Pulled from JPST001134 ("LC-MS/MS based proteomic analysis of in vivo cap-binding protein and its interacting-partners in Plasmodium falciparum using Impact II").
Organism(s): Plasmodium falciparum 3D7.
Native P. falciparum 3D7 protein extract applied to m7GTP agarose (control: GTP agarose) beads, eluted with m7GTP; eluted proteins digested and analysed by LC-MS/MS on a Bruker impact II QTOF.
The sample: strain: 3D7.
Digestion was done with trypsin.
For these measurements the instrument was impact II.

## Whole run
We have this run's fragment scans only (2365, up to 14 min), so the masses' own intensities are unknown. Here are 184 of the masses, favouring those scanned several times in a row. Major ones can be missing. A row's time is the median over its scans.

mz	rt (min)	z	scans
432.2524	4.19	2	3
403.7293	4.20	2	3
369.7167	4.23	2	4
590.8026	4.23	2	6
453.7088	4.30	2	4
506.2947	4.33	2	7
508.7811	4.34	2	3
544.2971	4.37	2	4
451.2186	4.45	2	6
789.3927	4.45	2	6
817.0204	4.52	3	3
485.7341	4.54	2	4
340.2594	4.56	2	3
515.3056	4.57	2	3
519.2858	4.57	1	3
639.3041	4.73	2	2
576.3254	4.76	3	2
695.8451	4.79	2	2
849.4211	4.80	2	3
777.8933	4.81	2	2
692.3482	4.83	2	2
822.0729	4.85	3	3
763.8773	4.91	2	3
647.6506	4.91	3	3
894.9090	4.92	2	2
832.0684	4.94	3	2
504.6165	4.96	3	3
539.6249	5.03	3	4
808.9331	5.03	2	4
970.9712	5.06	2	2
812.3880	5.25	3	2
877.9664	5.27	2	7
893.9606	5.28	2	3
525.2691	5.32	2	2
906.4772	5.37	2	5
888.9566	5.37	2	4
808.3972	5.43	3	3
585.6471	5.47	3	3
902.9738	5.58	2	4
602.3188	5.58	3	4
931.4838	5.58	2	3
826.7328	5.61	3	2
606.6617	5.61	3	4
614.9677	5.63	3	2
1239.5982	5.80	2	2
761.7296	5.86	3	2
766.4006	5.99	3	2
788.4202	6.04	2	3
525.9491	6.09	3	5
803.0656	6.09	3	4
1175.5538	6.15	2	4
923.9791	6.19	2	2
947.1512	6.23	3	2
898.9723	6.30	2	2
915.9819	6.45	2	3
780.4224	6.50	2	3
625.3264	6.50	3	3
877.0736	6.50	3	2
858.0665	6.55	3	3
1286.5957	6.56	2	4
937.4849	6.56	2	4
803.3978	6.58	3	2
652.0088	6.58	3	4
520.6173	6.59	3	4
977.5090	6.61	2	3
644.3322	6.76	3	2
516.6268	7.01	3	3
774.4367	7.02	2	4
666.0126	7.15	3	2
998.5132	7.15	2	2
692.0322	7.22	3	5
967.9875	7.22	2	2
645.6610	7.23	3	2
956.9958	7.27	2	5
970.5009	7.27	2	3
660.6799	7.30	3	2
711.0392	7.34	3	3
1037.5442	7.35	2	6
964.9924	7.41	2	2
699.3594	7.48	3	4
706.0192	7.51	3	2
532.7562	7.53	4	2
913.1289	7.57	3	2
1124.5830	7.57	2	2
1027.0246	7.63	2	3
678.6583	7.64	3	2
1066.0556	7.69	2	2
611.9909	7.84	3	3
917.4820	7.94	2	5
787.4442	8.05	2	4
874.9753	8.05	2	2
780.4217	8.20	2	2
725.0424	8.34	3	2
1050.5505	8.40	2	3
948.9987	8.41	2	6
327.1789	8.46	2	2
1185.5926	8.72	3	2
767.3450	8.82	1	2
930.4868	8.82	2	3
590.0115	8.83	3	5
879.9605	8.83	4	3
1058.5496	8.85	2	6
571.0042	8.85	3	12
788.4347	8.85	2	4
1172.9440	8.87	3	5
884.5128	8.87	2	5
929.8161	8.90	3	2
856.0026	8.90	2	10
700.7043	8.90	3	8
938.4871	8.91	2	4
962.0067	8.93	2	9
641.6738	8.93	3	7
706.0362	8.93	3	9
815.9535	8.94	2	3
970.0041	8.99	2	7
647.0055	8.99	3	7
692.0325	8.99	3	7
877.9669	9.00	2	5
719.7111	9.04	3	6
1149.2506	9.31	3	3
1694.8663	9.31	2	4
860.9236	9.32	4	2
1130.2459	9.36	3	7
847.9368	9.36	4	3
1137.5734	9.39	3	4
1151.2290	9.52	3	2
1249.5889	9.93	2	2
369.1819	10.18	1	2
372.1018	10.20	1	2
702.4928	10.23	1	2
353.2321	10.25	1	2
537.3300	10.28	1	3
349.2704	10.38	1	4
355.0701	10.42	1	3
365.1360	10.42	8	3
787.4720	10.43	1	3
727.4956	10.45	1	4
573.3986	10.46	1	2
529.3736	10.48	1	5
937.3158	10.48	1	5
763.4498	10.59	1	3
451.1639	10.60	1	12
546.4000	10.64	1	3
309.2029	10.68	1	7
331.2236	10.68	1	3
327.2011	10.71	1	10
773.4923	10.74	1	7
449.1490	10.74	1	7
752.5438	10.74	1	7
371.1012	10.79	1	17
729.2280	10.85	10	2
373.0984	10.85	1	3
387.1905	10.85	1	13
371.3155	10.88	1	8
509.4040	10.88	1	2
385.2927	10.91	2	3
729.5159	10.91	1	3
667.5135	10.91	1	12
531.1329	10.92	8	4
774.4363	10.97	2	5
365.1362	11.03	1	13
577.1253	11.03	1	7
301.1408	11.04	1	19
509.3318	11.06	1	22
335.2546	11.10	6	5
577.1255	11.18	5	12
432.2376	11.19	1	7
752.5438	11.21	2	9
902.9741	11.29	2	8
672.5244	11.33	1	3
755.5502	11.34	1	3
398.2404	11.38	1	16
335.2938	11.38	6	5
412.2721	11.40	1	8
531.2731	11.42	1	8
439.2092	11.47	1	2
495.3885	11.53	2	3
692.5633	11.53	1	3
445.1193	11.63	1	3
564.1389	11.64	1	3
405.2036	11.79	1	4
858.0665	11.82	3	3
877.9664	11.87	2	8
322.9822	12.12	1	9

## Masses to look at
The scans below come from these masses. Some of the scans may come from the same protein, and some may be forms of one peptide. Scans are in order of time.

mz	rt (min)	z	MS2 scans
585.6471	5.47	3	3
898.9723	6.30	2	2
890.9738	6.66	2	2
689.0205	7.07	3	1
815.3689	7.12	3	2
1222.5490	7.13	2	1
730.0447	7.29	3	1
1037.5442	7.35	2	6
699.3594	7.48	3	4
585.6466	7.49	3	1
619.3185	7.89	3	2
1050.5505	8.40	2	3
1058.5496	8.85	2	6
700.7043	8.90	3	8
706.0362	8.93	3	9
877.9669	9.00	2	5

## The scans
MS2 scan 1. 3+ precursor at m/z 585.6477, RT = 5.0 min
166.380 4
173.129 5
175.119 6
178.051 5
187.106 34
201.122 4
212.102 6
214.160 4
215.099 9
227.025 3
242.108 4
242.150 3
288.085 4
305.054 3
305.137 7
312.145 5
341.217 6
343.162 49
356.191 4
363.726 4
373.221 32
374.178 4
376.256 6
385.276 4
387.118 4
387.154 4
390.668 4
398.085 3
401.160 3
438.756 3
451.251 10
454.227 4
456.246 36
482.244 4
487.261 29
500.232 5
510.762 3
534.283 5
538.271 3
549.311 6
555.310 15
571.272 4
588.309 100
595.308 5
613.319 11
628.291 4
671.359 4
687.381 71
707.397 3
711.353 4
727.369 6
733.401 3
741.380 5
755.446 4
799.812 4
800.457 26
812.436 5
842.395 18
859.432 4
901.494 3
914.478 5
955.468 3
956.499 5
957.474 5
Assignments:
m/z 175.12: y1 +R
m/z 373.22: y3 +PT
m/z 487.26: y4 +N
m/z 588.31: y5 +T
m/z 687.38: y6 +V
m/z 800.46: y7 +L
m/z 215.10: b2 +DV
m/z 343.16: b3 +Q
m/z 456.25: b4 +I
m/z 555.31: b5 +V
m/z 727.37: b7 +GD
m/z 842.40: b8 +D
m/z 955.47: b9 +L
m/z 356.19: y3-NH3
m/z 571.27: y5-NH3
m/z 595.31: b6-NH3
m/z 187.11: a2
m/z 173.13: int(VT-CO)
m/z 201.12: int(VT)
m/z 212.10: int(NP)
m/z 242.15: int(QI)
m/z 288.09: int(GDD)
m/z 341.22: int(VQI)
m/z 387.15: int(VGDD)
Sequence: DVQIVGDDLLVTNPTR (prob. 99%)
From: Enolase (ENO, Q8IJN7)

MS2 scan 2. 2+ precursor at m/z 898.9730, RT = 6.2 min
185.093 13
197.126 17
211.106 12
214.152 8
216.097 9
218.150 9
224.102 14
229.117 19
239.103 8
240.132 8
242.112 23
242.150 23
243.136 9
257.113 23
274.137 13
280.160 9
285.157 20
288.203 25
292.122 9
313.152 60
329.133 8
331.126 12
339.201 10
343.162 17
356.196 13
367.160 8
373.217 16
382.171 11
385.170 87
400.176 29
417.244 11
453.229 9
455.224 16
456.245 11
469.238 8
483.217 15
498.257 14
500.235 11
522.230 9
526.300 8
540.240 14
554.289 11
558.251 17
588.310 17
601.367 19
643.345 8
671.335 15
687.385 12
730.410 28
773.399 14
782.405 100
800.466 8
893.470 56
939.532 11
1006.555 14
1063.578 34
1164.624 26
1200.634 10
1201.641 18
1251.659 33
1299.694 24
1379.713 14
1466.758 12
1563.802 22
Compared with scan 1, the neutral mass is about 42.01 Da heavier. The peaks in common include scan 1's y3, y5, y6 and y7. Shifted by that mass: scan 1's b2 to 257.11, b3 to 385.17, b4 to 498.26.
Assignments:
m/z 373.22: y3 +PTR
m/z 588.31: y5 +TN
m/z 687.39: y6 +V
m/z 800.47: y7 +L
m/z 1200.63: y11
m/z 1299.69: y12 +V
m/z 257.11: b2 +[Acetyl]-DV
m/z 385.17: b3 +Q
m/z 498.26: b4 +I
m/z 356.20: y3-NH3
m/z 239.10: b2-H2O
m/z 367.16: b3-H2O
m/z 229.12: a2
m/z 313.15: int(TNP)
Sequence: [Acetyl]-DVQIVGDDLLVTNPTR (prob. 85%)
From: Enolase (ENO, Q8IJN7)

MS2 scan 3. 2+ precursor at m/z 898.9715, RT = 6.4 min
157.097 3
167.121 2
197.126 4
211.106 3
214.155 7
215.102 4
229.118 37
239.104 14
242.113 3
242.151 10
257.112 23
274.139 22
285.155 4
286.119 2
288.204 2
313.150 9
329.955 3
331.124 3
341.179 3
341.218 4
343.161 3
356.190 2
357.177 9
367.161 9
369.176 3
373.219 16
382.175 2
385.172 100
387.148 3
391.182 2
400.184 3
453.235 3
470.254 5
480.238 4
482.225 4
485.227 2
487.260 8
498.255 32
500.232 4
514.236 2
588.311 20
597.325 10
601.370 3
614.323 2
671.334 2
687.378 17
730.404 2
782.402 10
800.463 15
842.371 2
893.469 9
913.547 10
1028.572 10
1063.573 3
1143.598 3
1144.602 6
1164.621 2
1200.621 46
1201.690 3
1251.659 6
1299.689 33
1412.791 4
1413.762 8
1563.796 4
The same precursor as scan 2 and at about the same time. The peaks in common include scan 2's b3, b4, y3, y5, y6, y7, y11 and y12.
Assignments:
m/z 373.22: y3 +PTR
m/z 487.26: y4 +N
m/z 588.31: y5 +T
m/z 687.38: y6 +V
m/z 800.46: y7 +L
m/z 913.55: y8 +L
m/z 1028.57: y9 +D
m/z 1143.60: y10 +D
m/z 1200.62: y11 +G
m/z 1299.69: y12 +V
m/z 257.11: b2 +[Acetyl]-DV
m/z 385.17: b3 +Q
m/z 498.26: b4 +I
m/z 597.33: b5 +V
m/z 356.19: y3-NH3
m/z 239.10: b2-H2O
m/z 367.16: b3-H2O
m/z 229.12: a2
m/z 357.18: a3
m/z 157.10: int(VG)
m/z 214.16: int(QI-CO)
m/z 242.15: int(QI)
m/z 313.15: int(TNP)
m/z 341.22: int(VQI)
m/z 387.15: int(VGDD)
Sequence: [Acetyl]-DVQIVGDDLLVTNPTR (prob. 80%)
From: Enolase (ENO, Q8IJN7), if the peptide is right

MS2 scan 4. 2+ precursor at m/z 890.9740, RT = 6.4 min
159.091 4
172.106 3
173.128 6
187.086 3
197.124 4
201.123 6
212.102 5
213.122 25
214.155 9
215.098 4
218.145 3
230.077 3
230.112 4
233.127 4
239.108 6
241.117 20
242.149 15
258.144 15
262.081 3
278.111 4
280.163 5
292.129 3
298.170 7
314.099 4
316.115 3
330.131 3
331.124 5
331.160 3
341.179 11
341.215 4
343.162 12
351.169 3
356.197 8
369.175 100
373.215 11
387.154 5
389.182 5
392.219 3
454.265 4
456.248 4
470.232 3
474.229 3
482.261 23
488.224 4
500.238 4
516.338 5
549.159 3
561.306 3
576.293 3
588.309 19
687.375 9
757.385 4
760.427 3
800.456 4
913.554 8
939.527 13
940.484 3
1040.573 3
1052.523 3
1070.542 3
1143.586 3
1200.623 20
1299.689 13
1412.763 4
Compared with scan 1, the neutral mass is about 26.01 Da heavier. Recurring here: scan 1's y3, y5, y6 and y7. Moved by the same mass: that scan's b2 to 241.12, b3 to 369.18, b4 to 482.26.
Assignments:
m/z 373.22: y3 +PTR
m/z 588.31: y5 +TN
m/z 687.38: y6 +V
m/z 800.46: y7 +L
m/z 913.55: y8 +L
m/z 1143.59: y10 +DD
m/z 1200.62: y11 +G
m/z 1299.69: y12 +V
m/z 1412.76: y13 +I
m/z 241.12: b2 +[Delta:H(2)C(2)]-DV
m/z 369.18: b3 +Q
m/z 482.26: b4 +I
m/z 356.20: y3-NH3
m/z 470.23: y4-NH3
m/z 351.17: b3-H2O
m/z 213.12: a2
m/z 341.18: a3
m/z 454.27: a4
m/z 173.13: int(VT-CO)
m/z 201.12: int(VT)
m/z 212.10: int(NP)
m/z 214.16: int(QI-CO)
m/z 242.15: int(QI)
m/z 341.22: int(VQI)
Sequence: [Delta:H(2)C(2)]-DVQIVGDDLLVTNPTR (prob. 90%)
From: Enolase (ENO, Q8IJN7)

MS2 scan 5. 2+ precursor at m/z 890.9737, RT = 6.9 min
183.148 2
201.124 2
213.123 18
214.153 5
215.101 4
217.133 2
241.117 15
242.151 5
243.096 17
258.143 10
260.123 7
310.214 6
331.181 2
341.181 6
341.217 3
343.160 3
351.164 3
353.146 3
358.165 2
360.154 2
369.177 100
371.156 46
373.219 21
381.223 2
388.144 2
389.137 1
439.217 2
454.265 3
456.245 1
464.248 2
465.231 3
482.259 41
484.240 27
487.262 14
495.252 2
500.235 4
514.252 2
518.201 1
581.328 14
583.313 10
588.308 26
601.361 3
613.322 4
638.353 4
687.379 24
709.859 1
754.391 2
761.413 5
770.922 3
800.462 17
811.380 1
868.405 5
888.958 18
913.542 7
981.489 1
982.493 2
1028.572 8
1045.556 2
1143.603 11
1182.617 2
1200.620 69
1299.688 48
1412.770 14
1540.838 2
Same precursor as scan 4. Shared peaks include scan 4's y5, y6, y7, y8, y10, y11, y12 and y13.
Assignments:
m/z 373.22: y3 +PTR
m/z 487.26: y4 +N
m/z 588.31: y5 +T
m/z 687.38: y6 +V
m/z 800.46: y7 +L
m/z 913.54: y8 +L
m/z 1028.57: y9 +D
m/z 1143.60: y10 +D
m/z 1200.62: y11 +G
m/z 1299.69: y12 +V
m/z 1412.77: y13 +I
m/z 1540.84: y14 +Q
m/z 770.92: y14^2
m/z 241.12: b2 +[Delta:H(2)C(2)]-DV
m/z 369.18: b3 +Q
m/z 482.26: b4 +I
m/z 581.33: b5 +V
m/z 638.35: b6 +G
m/z 868.41: b8 +DD
m/z 981.49: b9 +L
m/z 1182.62: y11-H2O
m/z 351.16: b3-H2O
m/z 464.25: b4-H2O
m/z 465.23: b4-NH3
m/z 213.12: a2
m/z 341.18: a3
m/z 454.27: a4
m/z 201.12: int(VT)
m/z 214.15: int(QI-CO)
m/z 242.15: int(QI)
m/z 341.22: int(VQI)
m/z 982.49: b9 M+1
Sequence: [Delta:H(2)C(2)]-DVQIVGDDLLVTNPTR (prob. 80%)
From: Enolase (ENO, Q8IJN7), if the peptide is right

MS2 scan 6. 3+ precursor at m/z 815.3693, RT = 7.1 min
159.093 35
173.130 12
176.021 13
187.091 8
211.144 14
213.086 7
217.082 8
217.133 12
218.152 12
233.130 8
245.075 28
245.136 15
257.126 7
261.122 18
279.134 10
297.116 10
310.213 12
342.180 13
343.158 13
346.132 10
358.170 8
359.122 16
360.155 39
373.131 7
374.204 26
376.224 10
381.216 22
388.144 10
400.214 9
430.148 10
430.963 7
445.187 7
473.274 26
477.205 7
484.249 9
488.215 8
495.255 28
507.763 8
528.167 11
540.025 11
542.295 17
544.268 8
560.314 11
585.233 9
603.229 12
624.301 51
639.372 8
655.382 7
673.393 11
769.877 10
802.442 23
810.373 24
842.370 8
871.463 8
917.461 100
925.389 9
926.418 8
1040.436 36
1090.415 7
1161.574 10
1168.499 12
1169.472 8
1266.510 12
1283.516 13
Assignments:
m/z 218.15: y2 +AK
m/z 381.22: y3 +Y
m/z 495.26: y4 +N
m/z 624.30: y5 +E
m/z 810.37: y6 +W
m/z 925.39: y7 +D
m/z 1040.44: y8 +D
m/z 1168.50: y9 +Q
m/z 1283.52: y10 +D
m/z 261.12: b2 +YP
m/z 374.20: b3 +I
m/z 473.27: b4 +V
m/z 560.31: b5 +S
m/z 673.39: b6 +I
m/z 802.44: b7 +E
m/z 917.46: b8 +D
m/z 1161.57: b10 +PF
m/z 1266.51: y10-NH3
m/z 542.30: b5-H2O
m/z 655.38: b6-H2O
m/z 233.13: a2
m/z 211.14: int(PI)
m/z 213.09: int(DP)
m/z 217.08: int(ED-CO)
m/z 245.08: int(ED)
m/z 310.21: int(PIV)
m/z 359.12: int(DQD)
m/z 360.16: int(DPF)
m/z 488.22: int(PFDQ)
m/z 639.37: int(PIVSIE)
m/z 159.09: immonium W
Sequence: YPIVSIEDPFDQDDWENYAK (prob. 99%)
From: Enolase (ENO, Q8IJN7)

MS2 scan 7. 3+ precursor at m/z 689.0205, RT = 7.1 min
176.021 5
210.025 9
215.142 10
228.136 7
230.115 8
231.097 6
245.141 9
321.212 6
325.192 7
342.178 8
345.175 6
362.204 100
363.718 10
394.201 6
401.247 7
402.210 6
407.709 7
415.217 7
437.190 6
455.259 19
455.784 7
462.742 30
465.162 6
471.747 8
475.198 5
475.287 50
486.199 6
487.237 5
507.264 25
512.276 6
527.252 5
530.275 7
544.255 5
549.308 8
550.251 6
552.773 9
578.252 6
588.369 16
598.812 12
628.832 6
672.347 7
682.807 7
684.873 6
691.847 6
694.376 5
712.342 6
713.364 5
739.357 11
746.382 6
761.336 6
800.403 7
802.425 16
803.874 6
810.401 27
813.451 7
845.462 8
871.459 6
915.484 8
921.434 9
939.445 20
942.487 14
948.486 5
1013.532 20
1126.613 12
Assignments:
m/z 362.20: y3 +SQK
m/z 475.29: y4 +L
m/z 588.37: y5 +L
m/z 739.36: y6 +C[Trioxidation]
m/z 810.40: y7 +A
m/z 939.45: y8 +E
m/z 342.18: b3 +VNQ
m/z 455.26: b4 +I
m/z 512.28: b5 +G
m/z 813.45: b8 +SIT
m/z 942.49: b9 +E
m/z 1013.53: b10 +A
m/z 1126.61: b11 +I
m/z 345.18: y3-NH3
m/z 921.43: y8-H2O
m/z 694.38: b7-H2O
m/z 231.10: int(TE)
m/z 415.22: int(ITEA)
m/z 465.16: int(IEAC[Trioxidation])
Sequence: VNQIGSITEAIEAC[Trioxidation]LLSQK (prob. 90%)
From: Enolase (ENO, Q8IJN7)

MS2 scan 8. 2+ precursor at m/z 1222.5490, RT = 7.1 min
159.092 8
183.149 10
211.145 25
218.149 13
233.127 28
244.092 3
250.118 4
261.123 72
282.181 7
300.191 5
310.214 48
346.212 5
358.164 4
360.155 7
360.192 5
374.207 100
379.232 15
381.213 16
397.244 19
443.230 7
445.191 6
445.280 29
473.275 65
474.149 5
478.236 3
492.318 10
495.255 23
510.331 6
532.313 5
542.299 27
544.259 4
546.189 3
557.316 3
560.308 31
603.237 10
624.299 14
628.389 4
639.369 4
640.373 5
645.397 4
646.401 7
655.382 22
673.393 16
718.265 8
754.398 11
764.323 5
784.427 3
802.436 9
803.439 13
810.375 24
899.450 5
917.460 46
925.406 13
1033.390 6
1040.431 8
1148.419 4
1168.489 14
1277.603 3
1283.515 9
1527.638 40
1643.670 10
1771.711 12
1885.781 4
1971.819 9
The same neutral mass as scan 6, in a different charge state and at about the same time. Recurring here: scan 6's y3, y4, y5, y6, y7, y8, y9 and y10.
Assignments:
m/z 218.15: y2 +AK
m/z 381.21: y3 +Y
m/z 495.26: y4 +N
m/z 624.30: y5 +E
m/z 810.38: y6 +W
m/z 925.41: y7 +D
m/z 1040.43: y8 +D
m/z 1168.49: y9 +Q
m/z 1283.52: y10 +D
m/z 1527.64: y12 +PF
m/z 764.32: y12^2
m/z 1771.71: y14 +ED
m/z 1971.82: y16 +SI
m/z 261.12: b2 +YP
m/z 374.21: b3 +I
m/z 473.28: b4 +V
m/z 560.31: b5 +S
m/z 673.39: b6 +I
m/z 802.44: b7 +E
m/z 917.46: b8 +D
m/z 542.30: b5-H2O
m/z 655.38: b6-H2O
m/z 784.43: b7-H2O
m/z 899.45: b8-H2O
m/z 233.13: a2
m/z 346.21: a3
m/z 445.28: a4
m/z 532.31: a5
m/z 645.40: a6
m/z 183.15: int(PI-CO)
m/z 211.15: int(PI)
m/z 244.09: int(DQ)
m/z 282.18: int(IVS-H2O)
m/z 300.19: int(IVS)
m/z 310.21: int(PIV)
m/z 360.16: int(DPF)
m/z 397.24: int(PIVS)
m/z 445.19: int(SIED)
m/z 474.15: int(DQDD)
m/z 510.33: int(PIVSI)
m/z 603.24: int(PFDQD)
m/z 639.37: int(PIVSIE)
m/z 718.27: int(PFDQDD)
m/z 159.09: immonium W
Sequence: YPIVSIEDPFDQDDWENYAK (prob. 99%)
From: Enolase (ENO, Q8IJN7)

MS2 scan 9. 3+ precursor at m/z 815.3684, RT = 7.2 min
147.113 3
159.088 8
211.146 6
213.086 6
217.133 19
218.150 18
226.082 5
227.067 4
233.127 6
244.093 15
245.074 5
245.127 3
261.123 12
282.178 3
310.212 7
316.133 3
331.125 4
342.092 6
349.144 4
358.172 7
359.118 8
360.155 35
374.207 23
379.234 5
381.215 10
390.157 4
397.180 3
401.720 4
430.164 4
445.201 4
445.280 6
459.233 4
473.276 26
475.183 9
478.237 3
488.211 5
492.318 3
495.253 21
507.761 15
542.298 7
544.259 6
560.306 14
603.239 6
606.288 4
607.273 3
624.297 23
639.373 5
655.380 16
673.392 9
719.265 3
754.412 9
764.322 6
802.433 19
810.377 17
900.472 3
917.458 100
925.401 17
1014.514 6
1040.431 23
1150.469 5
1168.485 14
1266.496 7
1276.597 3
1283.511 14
The same neutral mass as scan 8, at another charge and at about the same time. Shared peaks include that scan's y4, y5, y6, y7, y8, y9, y10 and y12^2.
Assignments:
m/z 147.11: y1 +K
m/z 218.15: y2 +A
m/z 381.22: y3 +Y
m/z 495.25: y4 +N
m/z 624.30: y5 +E
m/z 810.38: y6 +W
m/z 925.40: y7 +D
m/z 1040.43: y8 +D
m/z 1168.49: y9 +Q
m/z 1283.51: y10 +D
m/z 764.32: y12^2 +PF
m/z 261.12: b2 +YP
m/z 374.21: b3 +I
m/z 473.28: b4 +V
m/z 560.31: b5 +S
m/z 673.39: b6 +I
m/z 802.43: b7 +E
m/z 917.46: b8 +D
m/z 1014.51: b9 +P
m/z 1276.60: b11 +FD
m/z 606.29: y5-H2O
m/z 607.27: y5-NH3
m/z 397.18: y6-NH3^2
m/z 1150.47: y9-H2O
m/z 1266.50: y10-NH3
m/z 542.30: b5-H2O
m/z 655.38: b6-H2O
m/z 233.13: a2
m/z 445.28: a4
m/z 211.15: int(PI)
m/z 213.09: int(DP)
m/z 217.13: int(PF-CO)
m/z 244.09: int(DQ)
m/z 245.13: int(PF)
m/z 310.21: int(PIV)
m/z 359.12: int(DQD)
m/z 360.16: int(DPF)
m/z 475.18: int(DPFD)
m/z 488.21: int(PFDQ)
m/z 603.24: int(PFDQD)
m/z 639.37: int(PIVSIE)
Sequence: YPIVSIEDPFDQDDWENYAK (prob. 90%); PYIVSIEDPFDQDDWENYAK (prob. 5%)
From: Enolase (ENO, Q8IJN7)

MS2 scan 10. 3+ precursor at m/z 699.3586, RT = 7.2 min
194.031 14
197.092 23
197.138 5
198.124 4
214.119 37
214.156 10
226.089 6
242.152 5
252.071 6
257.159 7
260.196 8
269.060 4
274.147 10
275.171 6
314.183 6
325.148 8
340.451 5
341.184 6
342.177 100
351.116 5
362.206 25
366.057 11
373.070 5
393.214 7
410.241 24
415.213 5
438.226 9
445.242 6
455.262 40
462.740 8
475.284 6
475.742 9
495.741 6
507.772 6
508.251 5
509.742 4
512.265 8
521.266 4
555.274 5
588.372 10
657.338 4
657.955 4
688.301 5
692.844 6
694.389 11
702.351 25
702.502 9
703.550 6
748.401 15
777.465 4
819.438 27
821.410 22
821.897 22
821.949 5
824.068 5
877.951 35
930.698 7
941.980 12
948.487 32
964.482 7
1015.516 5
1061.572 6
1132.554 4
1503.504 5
Against scan 7, the neutral mass is about 31.01 Da heavier. The peaks in common include that scan's b3, b4, y3, y4 and y5.
Assignments:
m/z 275.17: y2 +QK
m/z 362.21: y3 +S
m/z 475.28: y4 +L
m/z 588.37: y5 +L
m/z 748.40: y6 +C[Carbamidomethyl]
m/z 819.44: y7 +A
m/z 948.49: y8 +E
m/z 1061.57: y9 +I
m/z 692.84: y12^2 +TE[Cation:Na]A
m/z 821.41: y15^2 +GSI
m/z 877.95: y16^2 +I
m/z 941.98: y17^2 +Q
m/z 214.12: b2 +VN
m/z 342.18: b3 +Q
m/z 455.26: b4 +I
m/z 964.48: b9
m/z 257.16: y2-H2O
m/z 197.09: b2-NH3
m/z 325.15: b3-NH3
m/z 694.39: b7-H2O
m/z 314.18: a3
m/z 214.16: int(QI-CO)
m/z 242.15: int(QI)
Sequence: VNQIGSITEAIEAC[Carbamidomethyl]LLSQK, carrying a sodium ion in place of a proton (+21.982 Da) at an undetermined site (prob. 90%)
From: Enolase (ENO, Q8IJN7)

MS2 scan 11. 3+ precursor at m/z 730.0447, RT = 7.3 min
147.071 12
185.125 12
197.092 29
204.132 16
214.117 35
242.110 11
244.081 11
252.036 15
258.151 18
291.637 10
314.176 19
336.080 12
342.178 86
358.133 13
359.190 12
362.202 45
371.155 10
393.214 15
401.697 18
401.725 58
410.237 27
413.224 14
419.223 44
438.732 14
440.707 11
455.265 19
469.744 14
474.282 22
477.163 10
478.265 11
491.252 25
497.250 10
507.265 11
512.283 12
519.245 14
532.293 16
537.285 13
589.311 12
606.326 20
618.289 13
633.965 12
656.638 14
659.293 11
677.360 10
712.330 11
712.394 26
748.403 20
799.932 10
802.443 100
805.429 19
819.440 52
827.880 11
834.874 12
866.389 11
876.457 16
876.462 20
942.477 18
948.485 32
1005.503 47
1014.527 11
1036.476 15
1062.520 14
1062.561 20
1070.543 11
Compared with scan 10, the neutral mass is about 92.06 Da heavier. The peaks in common include that scan's b2, b3 and b4.
Assignments:
m/z 1062.52: y9
m/z 214.12: b2 +VN
m/z 342.18: b3 +Q
m/z 455.27: b4 +I
m/z 512.28: b5 +G
m/z 712.39: b7 +SI
m/z 942.48: b9 +TE
m/z 197.09: b2-NH3
m/z 314.18: a3
Sequence: VNQIGSITEAIEAC[Carbamidomethyl]LLSQKN (prob. 55%)
From: Enolase (ENO, Q8IJN7), if the peptide is right

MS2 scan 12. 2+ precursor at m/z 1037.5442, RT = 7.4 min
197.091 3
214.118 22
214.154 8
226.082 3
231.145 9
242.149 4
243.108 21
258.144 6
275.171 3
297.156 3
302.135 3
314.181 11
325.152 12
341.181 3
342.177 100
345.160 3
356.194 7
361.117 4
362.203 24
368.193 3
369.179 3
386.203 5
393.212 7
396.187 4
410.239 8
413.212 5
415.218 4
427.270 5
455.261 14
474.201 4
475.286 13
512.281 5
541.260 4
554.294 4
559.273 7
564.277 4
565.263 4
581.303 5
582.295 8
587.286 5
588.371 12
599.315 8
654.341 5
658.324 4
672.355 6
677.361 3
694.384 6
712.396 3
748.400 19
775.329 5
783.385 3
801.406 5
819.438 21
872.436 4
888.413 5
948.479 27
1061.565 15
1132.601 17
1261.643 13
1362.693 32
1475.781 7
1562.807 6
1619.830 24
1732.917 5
Against scan 7, the neutral mass is about 9.03 Da heavier. Shared peaks include scan 7's b3, b4, b5, y3, y4 and y5. Moved by the same mass: that scan's y6 to 748.40, y7 to 819.44, y8 to 948.48.
Assignments:
m/z 275.17: y2 +QK
m/z 362.20: y3 +S
m/z 475.29: y4 +L
m/z 588.37: y5 +L
m/z 748.40: y6 +C[Carbamidomethyl]
m/z 819.44: y7 +A
m/z 948.48: y8 +E
m/z 1061.57: y9 +I
m/z 1132.60: y10 +A
m/z 1261.64: y11 +E
m/z 1362.69: y12 +T
m/z 1475.78: y13 +I
m/z 1562.81: y14 +S
m/z 1619.83: y15 +G
m/z 1732.92: y16 +I
m/z 214.12: b2 +VN
m/z 342.18: b3 +Q
m/z 455.26: b4 +I
m/z 512.28: b5 +G
m/z 599.32: b6 +S
m/z 712.40: b7 +I
m/z 258.14: y2-NH3
m/z 801.41: y15-H2O^2
m/z 197.09: b2-NH3
m/z 325.15: b3-NH3
m/z 581.30: b6-H2O
m/z 694.38: b7-H2O
m/z 314.18: a3
m/z 214.15: int(QI-CO)
m/z 242.15: int(QI)
m/z 243.11: int(NQ)
m/z 302.14: int(TEA)
m/z 345.16: int(AC[Carbamidomethyl]L)
m/z 356.19: int(NQI)
m/z 361.12: int(EAC[Carbamidomethyl])
m/z 386.20: int(QIGS)
m/z 413.21: int(NQIG)
m/z 415.22: int(ITEA)
m/z 474.20: int(IEAC[Carbamidomethyl])
Sequence: VNQIGSITEAIEAC[Carbamidomethyl]LLSQK (prob. 99%)
From: Enolase (ENO, Q8IJN7)

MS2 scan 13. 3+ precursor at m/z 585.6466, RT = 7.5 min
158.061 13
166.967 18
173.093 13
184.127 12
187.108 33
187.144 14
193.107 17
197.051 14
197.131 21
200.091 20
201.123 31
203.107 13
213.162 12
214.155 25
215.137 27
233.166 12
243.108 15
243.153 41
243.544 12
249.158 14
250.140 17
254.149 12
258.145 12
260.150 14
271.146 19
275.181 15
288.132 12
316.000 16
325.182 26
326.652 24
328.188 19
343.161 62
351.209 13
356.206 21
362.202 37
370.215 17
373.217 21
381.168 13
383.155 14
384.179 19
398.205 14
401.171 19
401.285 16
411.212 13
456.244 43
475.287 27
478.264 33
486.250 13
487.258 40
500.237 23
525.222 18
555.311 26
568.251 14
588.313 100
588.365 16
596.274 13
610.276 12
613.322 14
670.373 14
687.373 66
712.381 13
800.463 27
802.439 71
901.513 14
Same precursor as scan 1, but 3 min later. The peaks in common include scan 1's b3, b4, b5, y3, y4, y5, y6 and y7.
Assignments:
m/z 373.22: y3 +PTR
m/z 487.26: y4 +N
m/z 588.31: y5 +T
m/z 687.37: y6 +V
m/z 800.46: y7 +L
m/z 343.16: b3 +DVQ
m/z 456.24: b4 +I
m/z 555.31: b5 +V
m/z 187.11: a2
Sequence: DVQIVGDDLLVTNPTR (prob. 99%)
From: Enolase (ENO, Q8IJN7)

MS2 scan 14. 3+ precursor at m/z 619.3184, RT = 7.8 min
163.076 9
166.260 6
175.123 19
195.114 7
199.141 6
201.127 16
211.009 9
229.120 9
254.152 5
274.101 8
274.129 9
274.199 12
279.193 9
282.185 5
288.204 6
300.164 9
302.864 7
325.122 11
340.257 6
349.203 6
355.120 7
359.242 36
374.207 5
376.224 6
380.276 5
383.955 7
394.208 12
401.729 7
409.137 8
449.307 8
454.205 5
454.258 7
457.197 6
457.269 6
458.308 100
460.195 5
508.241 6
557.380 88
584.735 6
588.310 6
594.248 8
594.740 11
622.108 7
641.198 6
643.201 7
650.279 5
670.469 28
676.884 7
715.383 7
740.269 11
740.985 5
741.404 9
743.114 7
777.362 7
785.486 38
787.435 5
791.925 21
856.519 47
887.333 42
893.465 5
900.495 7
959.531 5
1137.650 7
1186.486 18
Assignments:
m/z 288.20: y2 +LR
m/z 359.24: y3 +A
m/z 458.31: y4 +V
m/z 557.38: y5 +V
m/z 279.19: y5^2
m/z 670.47: y6 +L
m/z 785.49: y7 +D
m/z 856.52: y8 +A
m/z 676.88: y12^2
m/z 741.40: y13^2 +E
m/z 791.93: y14^2 +T
m/z 274.10: b3 +SGE
m/z 641.20: b6 +TED[Cation:Na]
m/z 740.27: b7 +V
m/z 887.33: b8 +F
m/z 1186.49: b11 +IAD
m/z 229.12: int(DL)
Sequence: SGETEDVFIADLVVALR with a sodium ion in place of a proton (+21.982 Da) (unlocalised) (prob. 90%)
From: Enolase (ENO, Q8IJN7)

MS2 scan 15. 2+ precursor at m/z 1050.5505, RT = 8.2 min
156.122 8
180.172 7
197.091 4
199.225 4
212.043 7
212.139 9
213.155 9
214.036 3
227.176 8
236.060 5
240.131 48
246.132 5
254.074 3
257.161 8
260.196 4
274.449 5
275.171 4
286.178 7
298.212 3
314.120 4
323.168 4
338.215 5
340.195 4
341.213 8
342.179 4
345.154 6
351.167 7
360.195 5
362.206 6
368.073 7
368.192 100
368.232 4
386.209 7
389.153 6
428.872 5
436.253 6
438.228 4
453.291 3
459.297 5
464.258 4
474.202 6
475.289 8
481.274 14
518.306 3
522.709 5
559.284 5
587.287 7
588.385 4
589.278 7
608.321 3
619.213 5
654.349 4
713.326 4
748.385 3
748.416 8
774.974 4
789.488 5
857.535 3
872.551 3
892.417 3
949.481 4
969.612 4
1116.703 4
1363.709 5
Assignments:
m/z 275.17: y2 +QK
m/z 362.21: y3 +S
m/z 475.29: y4 +L
m/z 748.42: y6 +C[Carbamidomethyl]L
m/z 240.13: b2 +[Delta:H(2)C(2)]-VN
m/z 368.19: b3 +Q
m/z 481.27: b4 +I
m/z 257.16: y2-H2O
m/z 351.17: b3-NH3
m/z 464.26: b4-NH3
m/z 212.14: a2
m/z 340.20: a3
m/z 227.18: int(LL)
m/z 474.20: int(IEAC[Carbamidomethyl])
Sequence: [Delta:H(2)C(2)]-VNQIGSITEAIEAC[Carbamidomethyl]LLSQK (prob. 40%)
From: Enolase (ENO, Q8IJN7), if the peptide is right

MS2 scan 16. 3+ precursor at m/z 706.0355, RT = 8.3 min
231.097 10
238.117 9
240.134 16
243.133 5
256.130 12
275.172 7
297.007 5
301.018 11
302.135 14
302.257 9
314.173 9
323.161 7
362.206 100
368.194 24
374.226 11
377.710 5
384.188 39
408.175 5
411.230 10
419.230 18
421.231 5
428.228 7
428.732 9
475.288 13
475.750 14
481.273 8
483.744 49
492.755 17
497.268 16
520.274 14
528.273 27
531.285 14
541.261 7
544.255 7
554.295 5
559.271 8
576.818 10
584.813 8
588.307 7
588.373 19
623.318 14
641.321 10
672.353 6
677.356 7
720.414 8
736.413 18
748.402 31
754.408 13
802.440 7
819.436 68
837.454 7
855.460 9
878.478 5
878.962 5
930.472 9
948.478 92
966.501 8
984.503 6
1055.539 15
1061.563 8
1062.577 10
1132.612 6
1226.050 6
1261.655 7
Compared with scan 12, this peptide measures about 42.01 Da heavier. Recurring here: scan 12's y4, y5, y6, y7, y8, y9, y10 and y11. Shifted by that mass: that scan's b2 to 256.13, b3 to 384.19, b4 to 497.27, b5 to 554.30, b6 to 641.32.
Assignments:
m/z 275.17: y2 +QK
m/z 362.21: y3 +S
m/z 475.29: y4 +L
m/z 588.37: y5 +L
m/z 748.40: y6 +C[Carbamidomethyl]
m/z 819.44: y7 +A
m/z 948.48: y8 +E
m/z 1061.56: y9 +I
m/z 531.29: y9^2
m/z 1132.61: y10 +A
m/z 1261.66: y11 +E
m/z 256.13: b2 +[Acetyl]-VN
m/z 384.19: b3 +Q
m/z 497.27: b4 +I
m/z 554.30: b5 +G
m/z 641.32: b6 +S
m/z 754.41: b7 +I
m/z 855.46: b8 +T
m/z 984.50: b9 +E
m/z 1055.54: b10 +A
m/z 930.47: y8-H2O
m/z 238.12: b2-H2O
m/z 623.32: b6-H2O
m/z 736.41: b7-H2O
m/z 837.45: b8-H2O
m/z 966.50: b9-H2O
m/z 231.10: int(TE)
m/z 243.13: int(IE)
m/z 302.14: int(TEA)
m/z 314.17: int(EAI)
Sequence: [Acetyl]-VNQIGSITEAIEAC[Carbamidomethyl]LLSQK (prob. 65%)
From: Enolase (ENO, Q8IJN7), if the peptide is right

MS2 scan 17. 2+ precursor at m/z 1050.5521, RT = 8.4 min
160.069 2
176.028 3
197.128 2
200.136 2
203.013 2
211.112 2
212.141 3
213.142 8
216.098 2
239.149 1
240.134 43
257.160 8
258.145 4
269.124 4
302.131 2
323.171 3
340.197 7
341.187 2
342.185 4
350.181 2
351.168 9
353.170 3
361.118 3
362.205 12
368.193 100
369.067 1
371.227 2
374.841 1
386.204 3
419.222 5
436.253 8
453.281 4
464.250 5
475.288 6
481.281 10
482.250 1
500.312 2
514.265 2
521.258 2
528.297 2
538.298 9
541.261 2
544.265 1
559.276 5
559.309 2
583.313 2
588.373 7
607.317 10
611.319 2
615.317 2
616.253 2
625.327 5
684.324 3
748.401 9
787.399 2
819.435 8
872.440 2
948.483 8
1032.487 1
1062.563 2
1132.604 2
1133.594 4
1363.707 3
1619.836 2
Compared with scan 12, this peptide measures about 26.02 Da heavier. Recurring here: that scan's y3, y4, y5, y6, y7, y8, y10 and y15. Moved by the same mass: that scan's b2 to 240.13, b3 to 368.19, b4 to 481.28, b5 to 538.30, b6 to 625.33.
Assignments:
m/z 362.21: y3 +SQK
m/z 475.29: y4 +L
m/z 588.37: y5 +L
m/z 748.40: y6 +C[Carbamidomethyl]
m/z 819.44: y7 +A
m/z 948.48: y8 +E
m/z 1132.60: y10 +AI
m/z 1619.84: y15
m/z 240.13: b2 +[Delta:H(2)C(2)]-VN
m/z 368.19: b3 +Q
m/z 481.28: b4 +I
m/z 538.30: b5 +G
m/z 625.33: b6 +S
m/z 257.16: y2-H2O
m/z 258.15: y2-NH3
m/z 350.18: b3-H2O
m/z 351.17: b3-NH3
m/z 464.25: b4-NH3
m/z 607.32: b6-H2O
m/z 212.14: a2
m/z 340.20: a3
m/z 453.28: a4
m/z 216.10: int(SQ)
m/z 361.12: int(EAC[Carbamidomethyl])
m/z 371.23: int(IGSI)
m/z 386.20: int(QIGS)
Sequence: [Delta:H(2)C(2)]-VNQIGSITEAIEAC[Carbamidomethyl]LLSQK (prob. 85%)
From: Enolase (ENO, Q8IJN7)

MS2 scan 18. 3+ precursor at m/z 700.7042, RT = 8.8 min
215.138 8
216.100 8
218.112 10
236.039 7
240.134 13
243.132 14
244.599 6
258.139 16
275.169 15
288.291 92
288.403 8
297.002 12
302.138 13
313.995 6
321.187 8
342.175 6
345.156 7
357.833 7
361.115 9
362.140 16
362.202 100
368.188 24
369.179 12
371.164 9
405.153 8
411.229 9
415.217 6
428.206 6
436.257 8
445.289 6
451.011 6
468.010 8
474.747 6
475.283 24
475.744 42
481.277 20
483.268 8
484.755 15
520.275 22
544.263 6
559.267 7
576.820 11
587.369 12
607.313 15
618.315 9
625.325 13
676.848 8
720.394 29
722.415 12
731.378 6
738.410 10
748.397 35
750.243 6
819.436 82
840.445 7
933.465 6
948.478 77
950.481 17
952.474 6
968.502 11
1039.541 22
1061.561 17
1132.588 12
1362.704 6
Same neutral mass as scan 17, in a different charge state and at about the same time. Shared peaks include scan 17's b4, b6, y3, y4, y6, y7, y8 and y10.
Assignments:
m/z 275.17: y2 +QK
m/z 362.20: y3 +S
m/z 475.28: y4 +L
m/z 748.40: y6 +C[Carbamidomethyl]L
m/z 819.44: y7 +A
m/z 948.48: y8 +E
m/z 474.75: y8^2
m/z 1061.56: y9 +I
m/z 1132.59: y10 +A
m/z 1362.70: y12 +TE
m/z 240.13: b2 +[Delta:H(2)C(2)]-VN
m/z 368.19: b3 +Q
m/z 481.28: b4 +I
m/z 625.33: b6 +GS
m/z 738.41: b7 +I
m/z 968.50: b9 +TE
m/z 1039.54: b10 +A
m/z 731.38: y6-NH3
m/z 607.31: b6-H2O
m/z 720.39: b7-H2O
m/z 950.48: b9-H2O
m/z 215.14: int(IT)
m/z 243.13: int(IE)
m/z 345.16: int(AC[Carbamidomethyl]L)
m/z 361.12: int(EAC[Carbamidomethyl])
m/z 415.22: int(ITEA)
Sequence: [Delta:H(2)C(2)]-VNQIGSITEAIEAC[Carbamidomethyl]LLSQK (prob. 60%)
From: Enolase (ENO, Q8IJN7), if the peptide is right

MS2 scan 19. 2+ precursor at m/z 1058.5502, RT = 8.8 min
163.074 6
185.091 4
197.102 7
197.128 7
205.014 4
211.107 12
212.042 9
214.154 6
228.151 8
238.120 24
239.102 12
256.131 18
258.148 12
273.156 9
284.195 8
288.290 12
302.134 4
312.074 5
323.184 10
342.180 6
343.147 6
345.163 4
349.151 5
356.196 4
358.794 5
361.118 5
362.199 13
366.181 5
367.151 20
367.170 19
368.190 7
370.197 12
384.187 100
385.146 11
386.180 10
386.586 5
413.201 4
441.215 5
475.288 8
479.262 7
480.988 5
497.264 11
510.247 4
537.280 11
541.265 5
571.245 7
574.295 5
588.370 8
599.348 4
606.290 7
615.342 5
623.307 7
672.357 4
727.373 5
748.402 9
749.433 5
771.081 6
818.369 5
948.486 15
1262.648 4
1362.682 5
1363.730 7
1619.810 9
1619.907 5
Relative to scan 12, the neutral mass is about 42.01 Da heavier. Shared peaks include that scan's y3, y4, y5, y6, y8, y12 and y15. Moved by the same mass: scan 12's b2 to 256.13, b3 to 384.19, b4 to 497.26.
Assignments:
m/z 362.20: y3 +SQK
m/z 475.29: y4 +L
m/z 588.37: y5 +L
m/z 748.40: y6 +C[Carbamidomethyl]
m/z 948.49: y8 +EA
m/z 1362.68: y12
m/z 1619.81: y15 +GSI
m/z 256.13: b2 +[Acetyl]-VN
m/z 384.19: b3 +Q
m/z 497.26: b4 +I
m/z 258.15: y2-NH3
m/z 238.12: b2-H2O
m/z 239.10: b2-NH3
m/z 366.18: b3-H2O
m/z 479.26: b4-H2O
m/z 623.31: b6-H2O
m/z 356.20: a3
m/z 302.13: int(TEA)
m/z 361.12: int(EAC[Carbamidomethyl])
Sequence: [Acetyl]-VNQIGSITEAIEAC[Carbamidomethyl]LLSQK (prob. 80%)
From: Enolase (ENO, Q8IJN7), if the peptide is right

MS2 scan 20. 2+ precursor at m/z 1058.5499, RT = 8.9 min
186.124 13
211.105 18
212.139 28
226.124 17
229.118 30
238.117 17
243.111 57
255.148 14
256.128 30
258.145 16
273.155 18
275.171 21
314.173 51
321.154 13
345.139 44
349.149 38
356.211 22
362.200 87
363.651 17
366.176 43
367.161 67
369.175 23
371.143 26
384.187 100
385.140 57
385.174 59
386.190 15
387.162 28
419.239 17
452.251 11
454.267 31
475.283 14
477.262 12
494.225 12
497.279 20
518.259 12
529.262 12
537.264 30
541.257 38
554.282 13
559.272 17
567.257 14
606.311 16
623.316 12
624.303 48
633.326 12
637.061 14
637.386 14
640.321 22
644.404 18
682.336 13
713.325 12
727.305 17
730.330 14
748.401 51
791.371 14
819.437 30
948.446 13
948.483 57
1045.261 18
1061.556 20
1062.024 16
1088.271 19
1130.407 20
Relative to scan 12, this peptide measures about 42.01 Da heavier. The peaks in common include that scan's y2, y3, y4, y6, y7, y8 and y9. Shifted by that mass: scan 12's b2 to 256.13, b3 to 384.19, b4 to 497.28, b5 to 554.28.
Assignments:
m/z 275.17: y2 +QK
m/z 362.20: y3 +S
m/z 475.28: y4 +L
m/z 748.40: y6 +C[Carbamidomethyl]L
m/z 819.44: y7 +A
m/z 948.48: y8 +E
m/z 1061.56: y9 +I
m/z 256.13: b2 +[Acetyl]-VN
m/z 384.19: b3 +Q
m/z 497.28: b4 +I
m/z 554.28: b5 +G
m/z 258.15: y2-NH3
m/z 238.12: b2-H2O
m/z 366.18: b3-H2O
m/z 367.16: b3-NH3
m/z 537.26: b5-NH3
m/z 623.32: b6-H2O
m/z 624.30: b6-NH3
Sequence: [Acetyl]-VNQIGSITEAIEAC[Carbamidomethyl]LLSQK (prob. 85%)
From: Enolase (ENO, Q8IJN7)

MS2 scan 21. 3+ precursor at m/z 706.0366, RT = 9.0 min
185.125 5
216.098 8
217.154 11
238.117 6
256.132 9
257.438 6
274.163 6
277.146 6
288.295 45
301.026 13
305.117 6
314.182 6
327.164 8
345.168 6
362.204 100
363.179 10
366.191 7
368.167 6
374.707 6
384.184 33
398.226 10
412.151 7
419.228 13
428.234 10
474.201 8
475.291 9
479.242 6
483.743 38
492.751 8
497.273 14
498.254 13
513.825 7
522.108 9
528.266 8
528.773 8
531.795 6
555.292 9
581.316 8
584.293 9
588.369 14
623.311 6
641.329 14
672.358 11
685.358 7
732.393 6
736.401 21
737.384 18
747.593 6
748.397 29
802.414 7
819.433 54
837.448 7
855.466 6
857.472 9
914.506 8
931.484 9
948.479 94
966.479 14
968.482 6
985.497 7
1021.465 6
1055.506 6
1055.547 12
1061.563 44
The same neutral mass as scan 20, in a different charge state and at about the same time. The peaks in common include scan 20's b3, b4, y3, y4, y6, y7, y8 and y9.
Assignments:
m/z 362.20: y3 +SQK
m/z 475.29: y4 +L
m/z 588.37: y5 +L
m/z 748.40: y6 +C[Carbamidomethyl]
m/z 374.71: y6^2
m/z 819.43: y7 +A
m/z 948.48: y8 +E
m/z 1061.56: y9 +I
m/z 256.13: b2 +[Acetyl]-VN
m/z 384.18: b3 +Q
m/z 497.27: b4 +I
m/z 641.33: b6 +GS
m/z 855.47: b8 +IT
m/z 1055.55: b10 +EA
m/z 366.19: y6-NH3^2
m/z 802.41: y7-NH3
m/z 238.12: b2-H2O
m/z 623.31: b6-H2O
m/z 736.40: b7-H2O
m/z 737.38: b7-NH3
m/z 837.45: b8-H2O
m/z 966.48: b9-H2O
m/z 216.10: int(SQ)
m/z 474.20: int(IEAC[Carbamidomethyl])
Sequence: [Acetyl]-VNQIGSITEAIEAC[Carbamidomethyl]LLSQK (prob. 80%)
From: Enolase (ENO, Q8IJN7), if the peptide is right

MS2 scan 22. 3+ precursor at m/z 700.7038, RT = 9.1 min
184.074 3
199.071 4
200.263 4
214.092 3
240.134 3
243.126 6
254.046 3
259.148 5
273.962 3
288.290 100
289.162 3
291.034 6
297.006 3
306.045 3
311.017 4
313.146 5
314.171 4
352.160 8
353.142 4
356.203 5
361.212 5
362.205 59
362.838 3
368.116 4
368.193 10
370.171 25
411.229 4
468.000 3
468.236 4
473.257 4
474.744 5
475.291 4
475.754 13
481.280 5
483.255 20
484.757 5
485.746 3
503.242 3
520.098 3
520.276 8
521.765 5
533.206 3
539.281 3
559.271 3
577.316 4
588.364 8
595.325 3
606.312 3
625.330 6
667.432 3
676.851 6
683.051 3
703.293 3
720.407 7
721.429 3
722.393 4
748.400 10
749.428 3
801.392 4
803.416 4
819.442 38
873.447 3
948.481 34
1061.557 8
The same neutral mass as scan 17, in a different charge state. The peaks in common include scan 17's b4, b6, y3, y4, y5, y6, y7 and y8.
Assignments:
m/z 362.21: y3 +SQK
m/z 475.29: y4 +L
m/z 588.36: y5 +L
m/z 748.40: y6 +C[Carbamidomethyl]
m/z 819.44: y7 +A
m/z 948.48: y8 +E
m/z 474.74: y8^2
m/z 1061.56: y9 +I
m/z 240.13: b2 +[Delta:H(2)C(2)]-VN
m/z 368.19: b3 +Q
m/z 481.28: b4 +I
m/z 625.33: b6 +GS
m/z 720.41: b7-H2O
m/z 314.17: int(EAI)
Sequence: [Delta:H(2)C(2)]-VNQIGSITEAIEAC[Carbamidomethyl]LLSQK (prob. 85%)
From: Enolase (ENO, Q8IJN7)

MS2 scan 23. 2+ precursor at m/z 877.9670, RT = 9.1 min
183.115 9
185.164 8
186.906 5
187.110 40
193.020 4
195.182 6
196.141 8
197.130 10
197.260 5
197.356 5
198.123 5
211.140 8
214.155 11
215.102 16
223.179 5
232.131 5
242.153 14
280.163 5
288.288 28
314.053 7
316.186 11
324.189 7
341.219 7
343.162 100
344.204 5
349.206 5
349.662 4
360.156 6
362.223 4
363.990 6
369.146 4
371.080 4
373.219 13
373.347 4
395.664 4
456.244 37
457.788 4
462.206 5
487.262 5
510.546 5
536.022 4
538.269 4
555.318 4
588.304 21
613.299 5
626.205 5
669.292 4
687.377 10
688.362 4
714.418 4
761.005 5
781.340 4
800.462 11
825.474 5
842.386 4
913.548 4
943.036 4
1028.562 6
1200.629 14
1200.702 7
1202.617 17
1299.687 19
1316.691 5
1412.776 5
The same neutral mass as scan 13, at another charge, but 2 min later. Shared peaks include scan 13's b3, b4, b5, y3, y4, y5, y6 and y7.
Assignments:
m/z 373.22: y3 +PTR
m/z 487.26: y4 +N
m/z 588.30: y5 +T
m/z 687.38: y6 +V
m/z 800.46: y7 +L
m/z 913.55: y8 +L
m/z 1028.56: y9 +D
m/z 1200.63: y11 +GD
m/z 1299.69: y12 +V
m/z 1412.78: y13 +I
m/z 215.10: b2 +DV
m/z 343.16: b3 +Q
m/z 456.24: b4 +I
m/z 555.32: b5 +V
m/z 842.39: b8 +GDD
m/z 187.11: a2
m/z 341.22: int(VQI)
Sequence: DVQIVGDDLLVTNPTR (prob. 99%)
From: Enolase (ENO, Q8IJN7)

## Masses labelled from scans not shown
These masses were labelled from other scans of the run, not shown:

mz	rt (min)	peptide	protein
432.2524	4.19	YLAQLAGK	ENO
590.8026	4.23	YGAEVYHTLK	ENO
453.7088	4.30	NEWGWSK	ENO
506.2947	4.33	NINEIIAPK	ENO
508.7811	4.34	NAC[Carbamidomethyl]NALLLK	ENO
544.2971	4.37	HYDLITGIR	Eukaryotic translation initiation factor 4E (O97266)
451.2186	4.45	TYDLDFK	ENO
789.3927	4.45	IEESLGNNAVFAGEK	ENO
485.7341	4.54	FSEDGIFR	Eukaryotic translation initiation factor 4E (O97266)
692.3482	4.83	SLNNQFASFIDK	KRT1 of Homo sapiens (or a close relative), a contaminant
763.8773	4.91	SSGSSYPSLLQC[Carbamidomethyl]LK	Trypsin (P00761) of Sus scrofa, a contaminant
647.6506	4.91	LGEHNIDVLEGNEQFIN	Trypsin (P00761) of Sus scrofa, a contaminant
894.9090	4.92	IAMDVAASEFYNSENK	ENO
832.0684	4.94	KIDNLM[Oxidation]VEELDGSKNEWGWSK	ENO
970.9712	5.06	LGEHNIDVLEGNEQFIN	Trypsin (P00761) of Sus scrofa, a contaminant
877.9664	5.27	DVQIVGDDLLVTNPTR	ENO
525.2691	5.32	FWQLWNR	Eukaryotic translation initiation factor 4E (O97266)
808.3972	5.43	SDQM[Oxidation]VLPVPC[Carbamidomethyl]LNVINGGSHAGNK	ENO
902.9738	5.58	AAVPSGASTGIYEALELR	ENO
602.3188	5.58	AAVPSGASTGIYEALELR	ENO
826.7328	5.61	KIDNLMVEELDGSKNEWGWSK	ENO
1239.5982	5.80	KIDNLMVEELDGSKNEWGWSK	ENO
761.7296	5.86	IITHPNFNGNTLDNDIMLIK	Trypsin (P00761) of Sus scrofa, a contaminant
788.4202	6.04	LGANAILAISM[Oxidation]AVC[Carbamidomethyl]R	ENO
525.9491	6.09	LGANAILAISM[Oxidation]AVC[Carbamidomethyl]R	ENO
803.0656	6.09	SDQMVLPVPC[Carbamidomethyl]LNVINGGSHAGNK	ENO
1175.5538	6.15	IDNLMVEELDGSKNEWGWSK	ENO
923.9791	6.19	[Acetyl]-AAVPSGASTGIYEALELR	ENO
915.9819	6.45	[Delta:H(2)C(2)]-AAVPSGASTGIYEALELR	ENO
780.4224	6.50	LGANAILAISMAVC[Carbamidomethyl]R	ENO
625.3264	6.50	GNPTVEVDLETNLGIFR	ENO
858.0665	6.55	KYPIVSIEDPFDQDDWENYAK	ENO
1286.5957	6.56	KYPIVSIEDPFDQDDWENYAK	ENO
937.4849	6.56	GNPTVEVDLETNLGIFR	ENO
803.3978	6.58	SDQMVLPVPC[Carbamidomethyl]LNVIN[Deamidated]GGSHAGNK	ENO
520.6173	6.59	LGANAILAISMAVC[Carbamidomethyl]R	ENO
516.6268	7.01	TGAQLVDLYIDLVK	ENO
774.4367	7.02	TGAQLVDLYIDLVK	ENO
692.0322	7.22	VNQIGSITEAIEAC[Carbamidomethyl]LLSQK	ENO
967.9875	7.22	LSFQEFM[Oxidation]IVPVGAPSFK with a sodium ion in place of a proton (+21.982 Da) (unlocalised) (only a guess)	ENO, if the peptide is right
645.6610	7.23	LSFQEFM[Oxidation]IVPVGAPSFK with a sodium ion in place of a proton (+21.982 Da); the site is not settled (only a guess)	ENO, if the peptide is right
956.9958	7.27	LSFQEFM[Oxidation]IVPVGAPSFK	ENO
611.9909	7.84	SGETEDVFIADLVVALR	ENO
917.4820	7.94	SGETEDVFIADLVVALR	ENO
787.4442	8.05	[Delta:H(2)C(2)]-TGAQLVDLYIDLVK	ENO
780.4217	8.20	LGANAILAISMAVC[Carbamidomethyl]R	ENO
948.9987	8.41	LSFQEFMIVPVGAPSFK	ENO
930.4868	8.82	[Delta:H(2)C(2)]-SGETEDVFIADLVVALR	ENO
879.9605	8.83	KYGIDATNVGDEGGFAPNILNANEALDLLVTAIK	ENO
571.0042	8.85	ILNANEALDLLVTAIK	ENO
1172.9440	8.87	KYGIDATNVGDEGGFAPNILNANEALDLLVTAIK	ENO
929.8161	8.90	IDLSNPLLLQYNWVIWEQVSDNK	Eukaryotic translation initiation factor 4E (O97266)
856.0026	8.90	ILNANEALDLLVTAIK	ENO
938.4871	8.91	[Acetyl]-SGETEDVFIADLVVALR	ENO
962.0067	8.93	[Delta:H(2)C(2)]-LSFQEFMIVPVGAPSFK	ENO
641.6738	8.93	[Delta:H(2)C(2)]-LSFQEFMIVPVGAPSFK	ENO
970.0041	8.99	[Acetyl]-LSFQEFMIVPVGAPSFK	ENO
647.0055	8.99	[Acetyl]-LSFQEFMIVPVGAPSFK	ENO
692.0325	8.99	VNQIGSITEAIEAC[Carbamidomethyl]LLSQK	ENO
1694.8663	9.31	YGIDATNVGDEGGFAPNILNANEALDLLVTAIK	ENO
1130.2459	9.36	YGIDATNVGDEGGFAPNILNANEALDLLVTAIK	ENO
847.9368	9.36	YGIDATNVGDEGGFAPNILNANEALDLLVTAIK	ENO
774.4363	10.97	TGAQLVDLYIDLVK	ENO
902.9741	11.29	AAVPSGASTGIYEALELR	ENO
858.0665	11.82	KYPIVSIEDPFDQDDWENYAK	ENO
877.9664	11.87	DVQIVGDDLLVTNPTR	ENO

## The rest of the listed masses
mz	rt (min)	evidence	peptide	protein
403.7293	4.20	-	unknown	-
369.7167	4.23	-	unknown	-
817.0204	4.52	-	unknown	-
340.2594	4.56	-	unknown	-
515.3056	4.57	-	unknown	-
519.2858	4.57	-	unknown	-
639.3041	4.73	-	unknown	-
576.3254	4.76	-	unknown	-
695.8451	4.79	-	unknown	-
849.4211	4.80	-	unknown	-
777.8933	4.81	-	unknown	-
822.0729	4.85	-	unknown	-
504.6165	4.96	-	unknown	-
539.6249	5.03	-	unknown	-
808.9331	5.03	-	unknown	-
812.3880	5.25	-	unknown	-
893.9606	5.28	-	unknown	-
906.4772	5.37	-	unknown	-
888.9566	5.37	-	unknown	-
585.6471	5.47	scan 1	DVQIVGDDLLVTNPTR	ENO
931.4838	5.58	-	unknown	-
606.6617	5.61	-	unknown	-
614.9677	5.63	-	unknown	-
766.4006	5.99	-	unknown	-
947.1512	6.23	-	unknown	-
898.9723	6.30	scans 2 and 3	[Acetyl]-DVQIVGDDLLVTNPTR	ENO
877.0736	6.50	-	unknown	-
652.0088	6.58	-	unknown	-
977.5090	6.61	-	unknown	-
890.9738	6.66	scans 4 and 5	[Delta:H(2)C(2)]-DVQIVGDDLLVTNPTR	ENO
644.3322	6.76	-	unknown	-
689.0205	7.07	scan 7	VNQIGSITEAIEAC[Trioxidation]LLSQK	ENO
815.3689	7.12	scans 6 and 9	YPIVSIEDPFDQDDWENYAK	ENO
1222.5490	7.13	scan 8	YPIVSIEDPFDQDDWENYAK	ENO
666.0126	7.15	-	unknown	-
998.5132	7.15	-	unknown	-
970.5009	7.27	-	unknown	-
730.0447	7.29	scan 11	VNQIGSITEAIEAC[Carbamidomethyl]LLSQKN (uncertain)	ENO, if the peptide is right
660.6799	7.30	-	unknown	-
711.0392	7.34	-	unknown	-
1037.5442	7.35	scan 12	VNQIGSITEAIEAC[Carbamidomethyl]LLSQK	ENO
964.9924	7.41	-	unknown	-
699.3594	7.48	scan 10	VNQIGSITEAIEAC[Carbamidomethyl]LLSQK, carrying a sodium ion in place of a proton (+21.982 Da) at an undetermined site	ENO
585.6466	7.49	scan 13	DVQIVGDDLLVTNPTR	ENO
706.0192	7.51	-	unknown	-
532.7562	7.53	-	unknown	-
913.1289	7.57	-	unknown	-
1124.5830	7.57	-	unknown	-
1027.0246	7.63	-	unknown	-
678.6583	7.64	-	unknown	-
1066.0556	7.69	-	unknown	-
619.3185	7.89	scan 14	SGETEDVFIADLVVALR, carrying a sodium ion in place of a proton (+21.982 Da) at an undetermined site	ENO
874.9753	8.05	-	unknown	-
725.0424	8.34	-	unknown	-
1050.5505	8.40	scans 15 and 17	[Delta:H(2)C(2)]-VNQIGSITEAIEAC[Carbamidomethyl]LLSQK	ENO
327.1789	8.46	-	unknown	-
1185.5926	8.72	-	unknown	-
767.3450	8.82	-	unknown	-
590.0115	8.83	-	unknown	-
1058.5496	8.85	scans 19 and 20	[Acetyl]-VNQIGSITEAIEAC[Carbamidomethyl]LLSQK	ENO
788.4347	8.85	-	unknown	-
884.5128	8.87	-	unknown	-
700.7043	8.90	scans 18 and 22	[Delta:H(2)C(2)]-VNQIGSITEAIEAC[Carbamidomethyl]LLSQK	ENO
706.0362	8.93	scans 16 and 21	[Acetyl]-VNQIGSITEAIEAC[Carbamidomethyl]LLSQK (uncertain)	ENO, if the peptide is right
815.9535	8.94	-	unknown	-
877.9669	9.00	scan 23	DVQIVGDDLLVTNPTR	ENO
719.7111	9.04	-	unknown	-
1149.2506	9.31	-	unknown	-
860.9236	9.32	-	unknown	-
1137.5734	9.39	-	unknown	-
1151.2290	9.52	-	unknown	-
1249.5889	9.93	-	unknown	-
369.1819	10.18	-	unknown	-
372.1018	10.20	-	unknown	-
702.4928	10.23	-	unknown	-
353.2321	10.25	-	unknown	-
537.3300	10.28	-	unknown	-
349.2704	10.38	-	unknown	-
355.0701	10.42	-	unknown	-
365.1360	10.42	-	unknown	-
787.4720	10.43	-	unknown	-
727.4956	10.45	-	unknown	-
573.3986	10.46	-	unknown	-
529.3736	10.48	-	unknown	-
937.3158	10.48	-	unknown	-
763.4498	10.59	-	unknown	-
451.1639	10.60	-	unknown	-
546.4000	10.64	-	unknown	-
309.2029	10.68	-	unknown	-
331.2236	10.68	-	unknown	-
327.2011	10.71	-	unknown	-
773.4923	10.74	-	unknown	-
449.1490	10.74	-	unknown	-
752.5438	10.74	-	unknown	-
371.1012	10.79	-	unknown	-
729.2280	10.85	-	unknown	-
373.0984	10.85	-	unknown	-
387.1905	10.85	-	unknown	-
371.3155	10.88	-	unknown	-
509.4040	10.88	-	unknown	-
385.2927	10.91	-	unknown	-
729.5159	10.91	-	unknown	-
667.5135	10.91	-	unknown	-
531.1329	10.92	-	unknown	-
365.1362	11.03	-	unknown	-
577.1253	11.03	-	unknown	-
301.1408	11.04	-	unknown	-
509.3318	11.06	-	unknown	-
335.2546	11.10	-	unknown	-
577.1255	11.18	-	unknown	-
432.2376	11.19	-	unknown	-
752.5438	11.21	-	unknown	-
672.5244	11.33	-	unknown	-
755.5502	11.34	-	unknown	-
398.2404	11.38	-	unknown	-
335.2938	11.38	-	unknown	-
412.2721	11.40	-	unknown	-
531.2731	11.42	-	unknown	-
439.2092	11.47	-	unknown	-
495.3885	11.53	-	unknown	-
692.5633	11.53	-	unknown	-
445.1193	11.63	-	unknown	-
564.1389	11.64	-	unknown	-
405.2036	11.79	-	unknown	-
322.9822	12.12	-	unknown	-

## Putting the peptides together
- Scans 1, 2, 4, 6, 7, 8, 9, 10, 12, 13, 14, 17, 20, 22 and 23: 4 peptides of Enolase (ENO, Q8IJN7). These scans cover residues 298-317, 325-340, 357-375 and 386-402 of its 446 residues. Scans 3, 5, 11, 15, 16, 18, 19 and 21 may belong here too.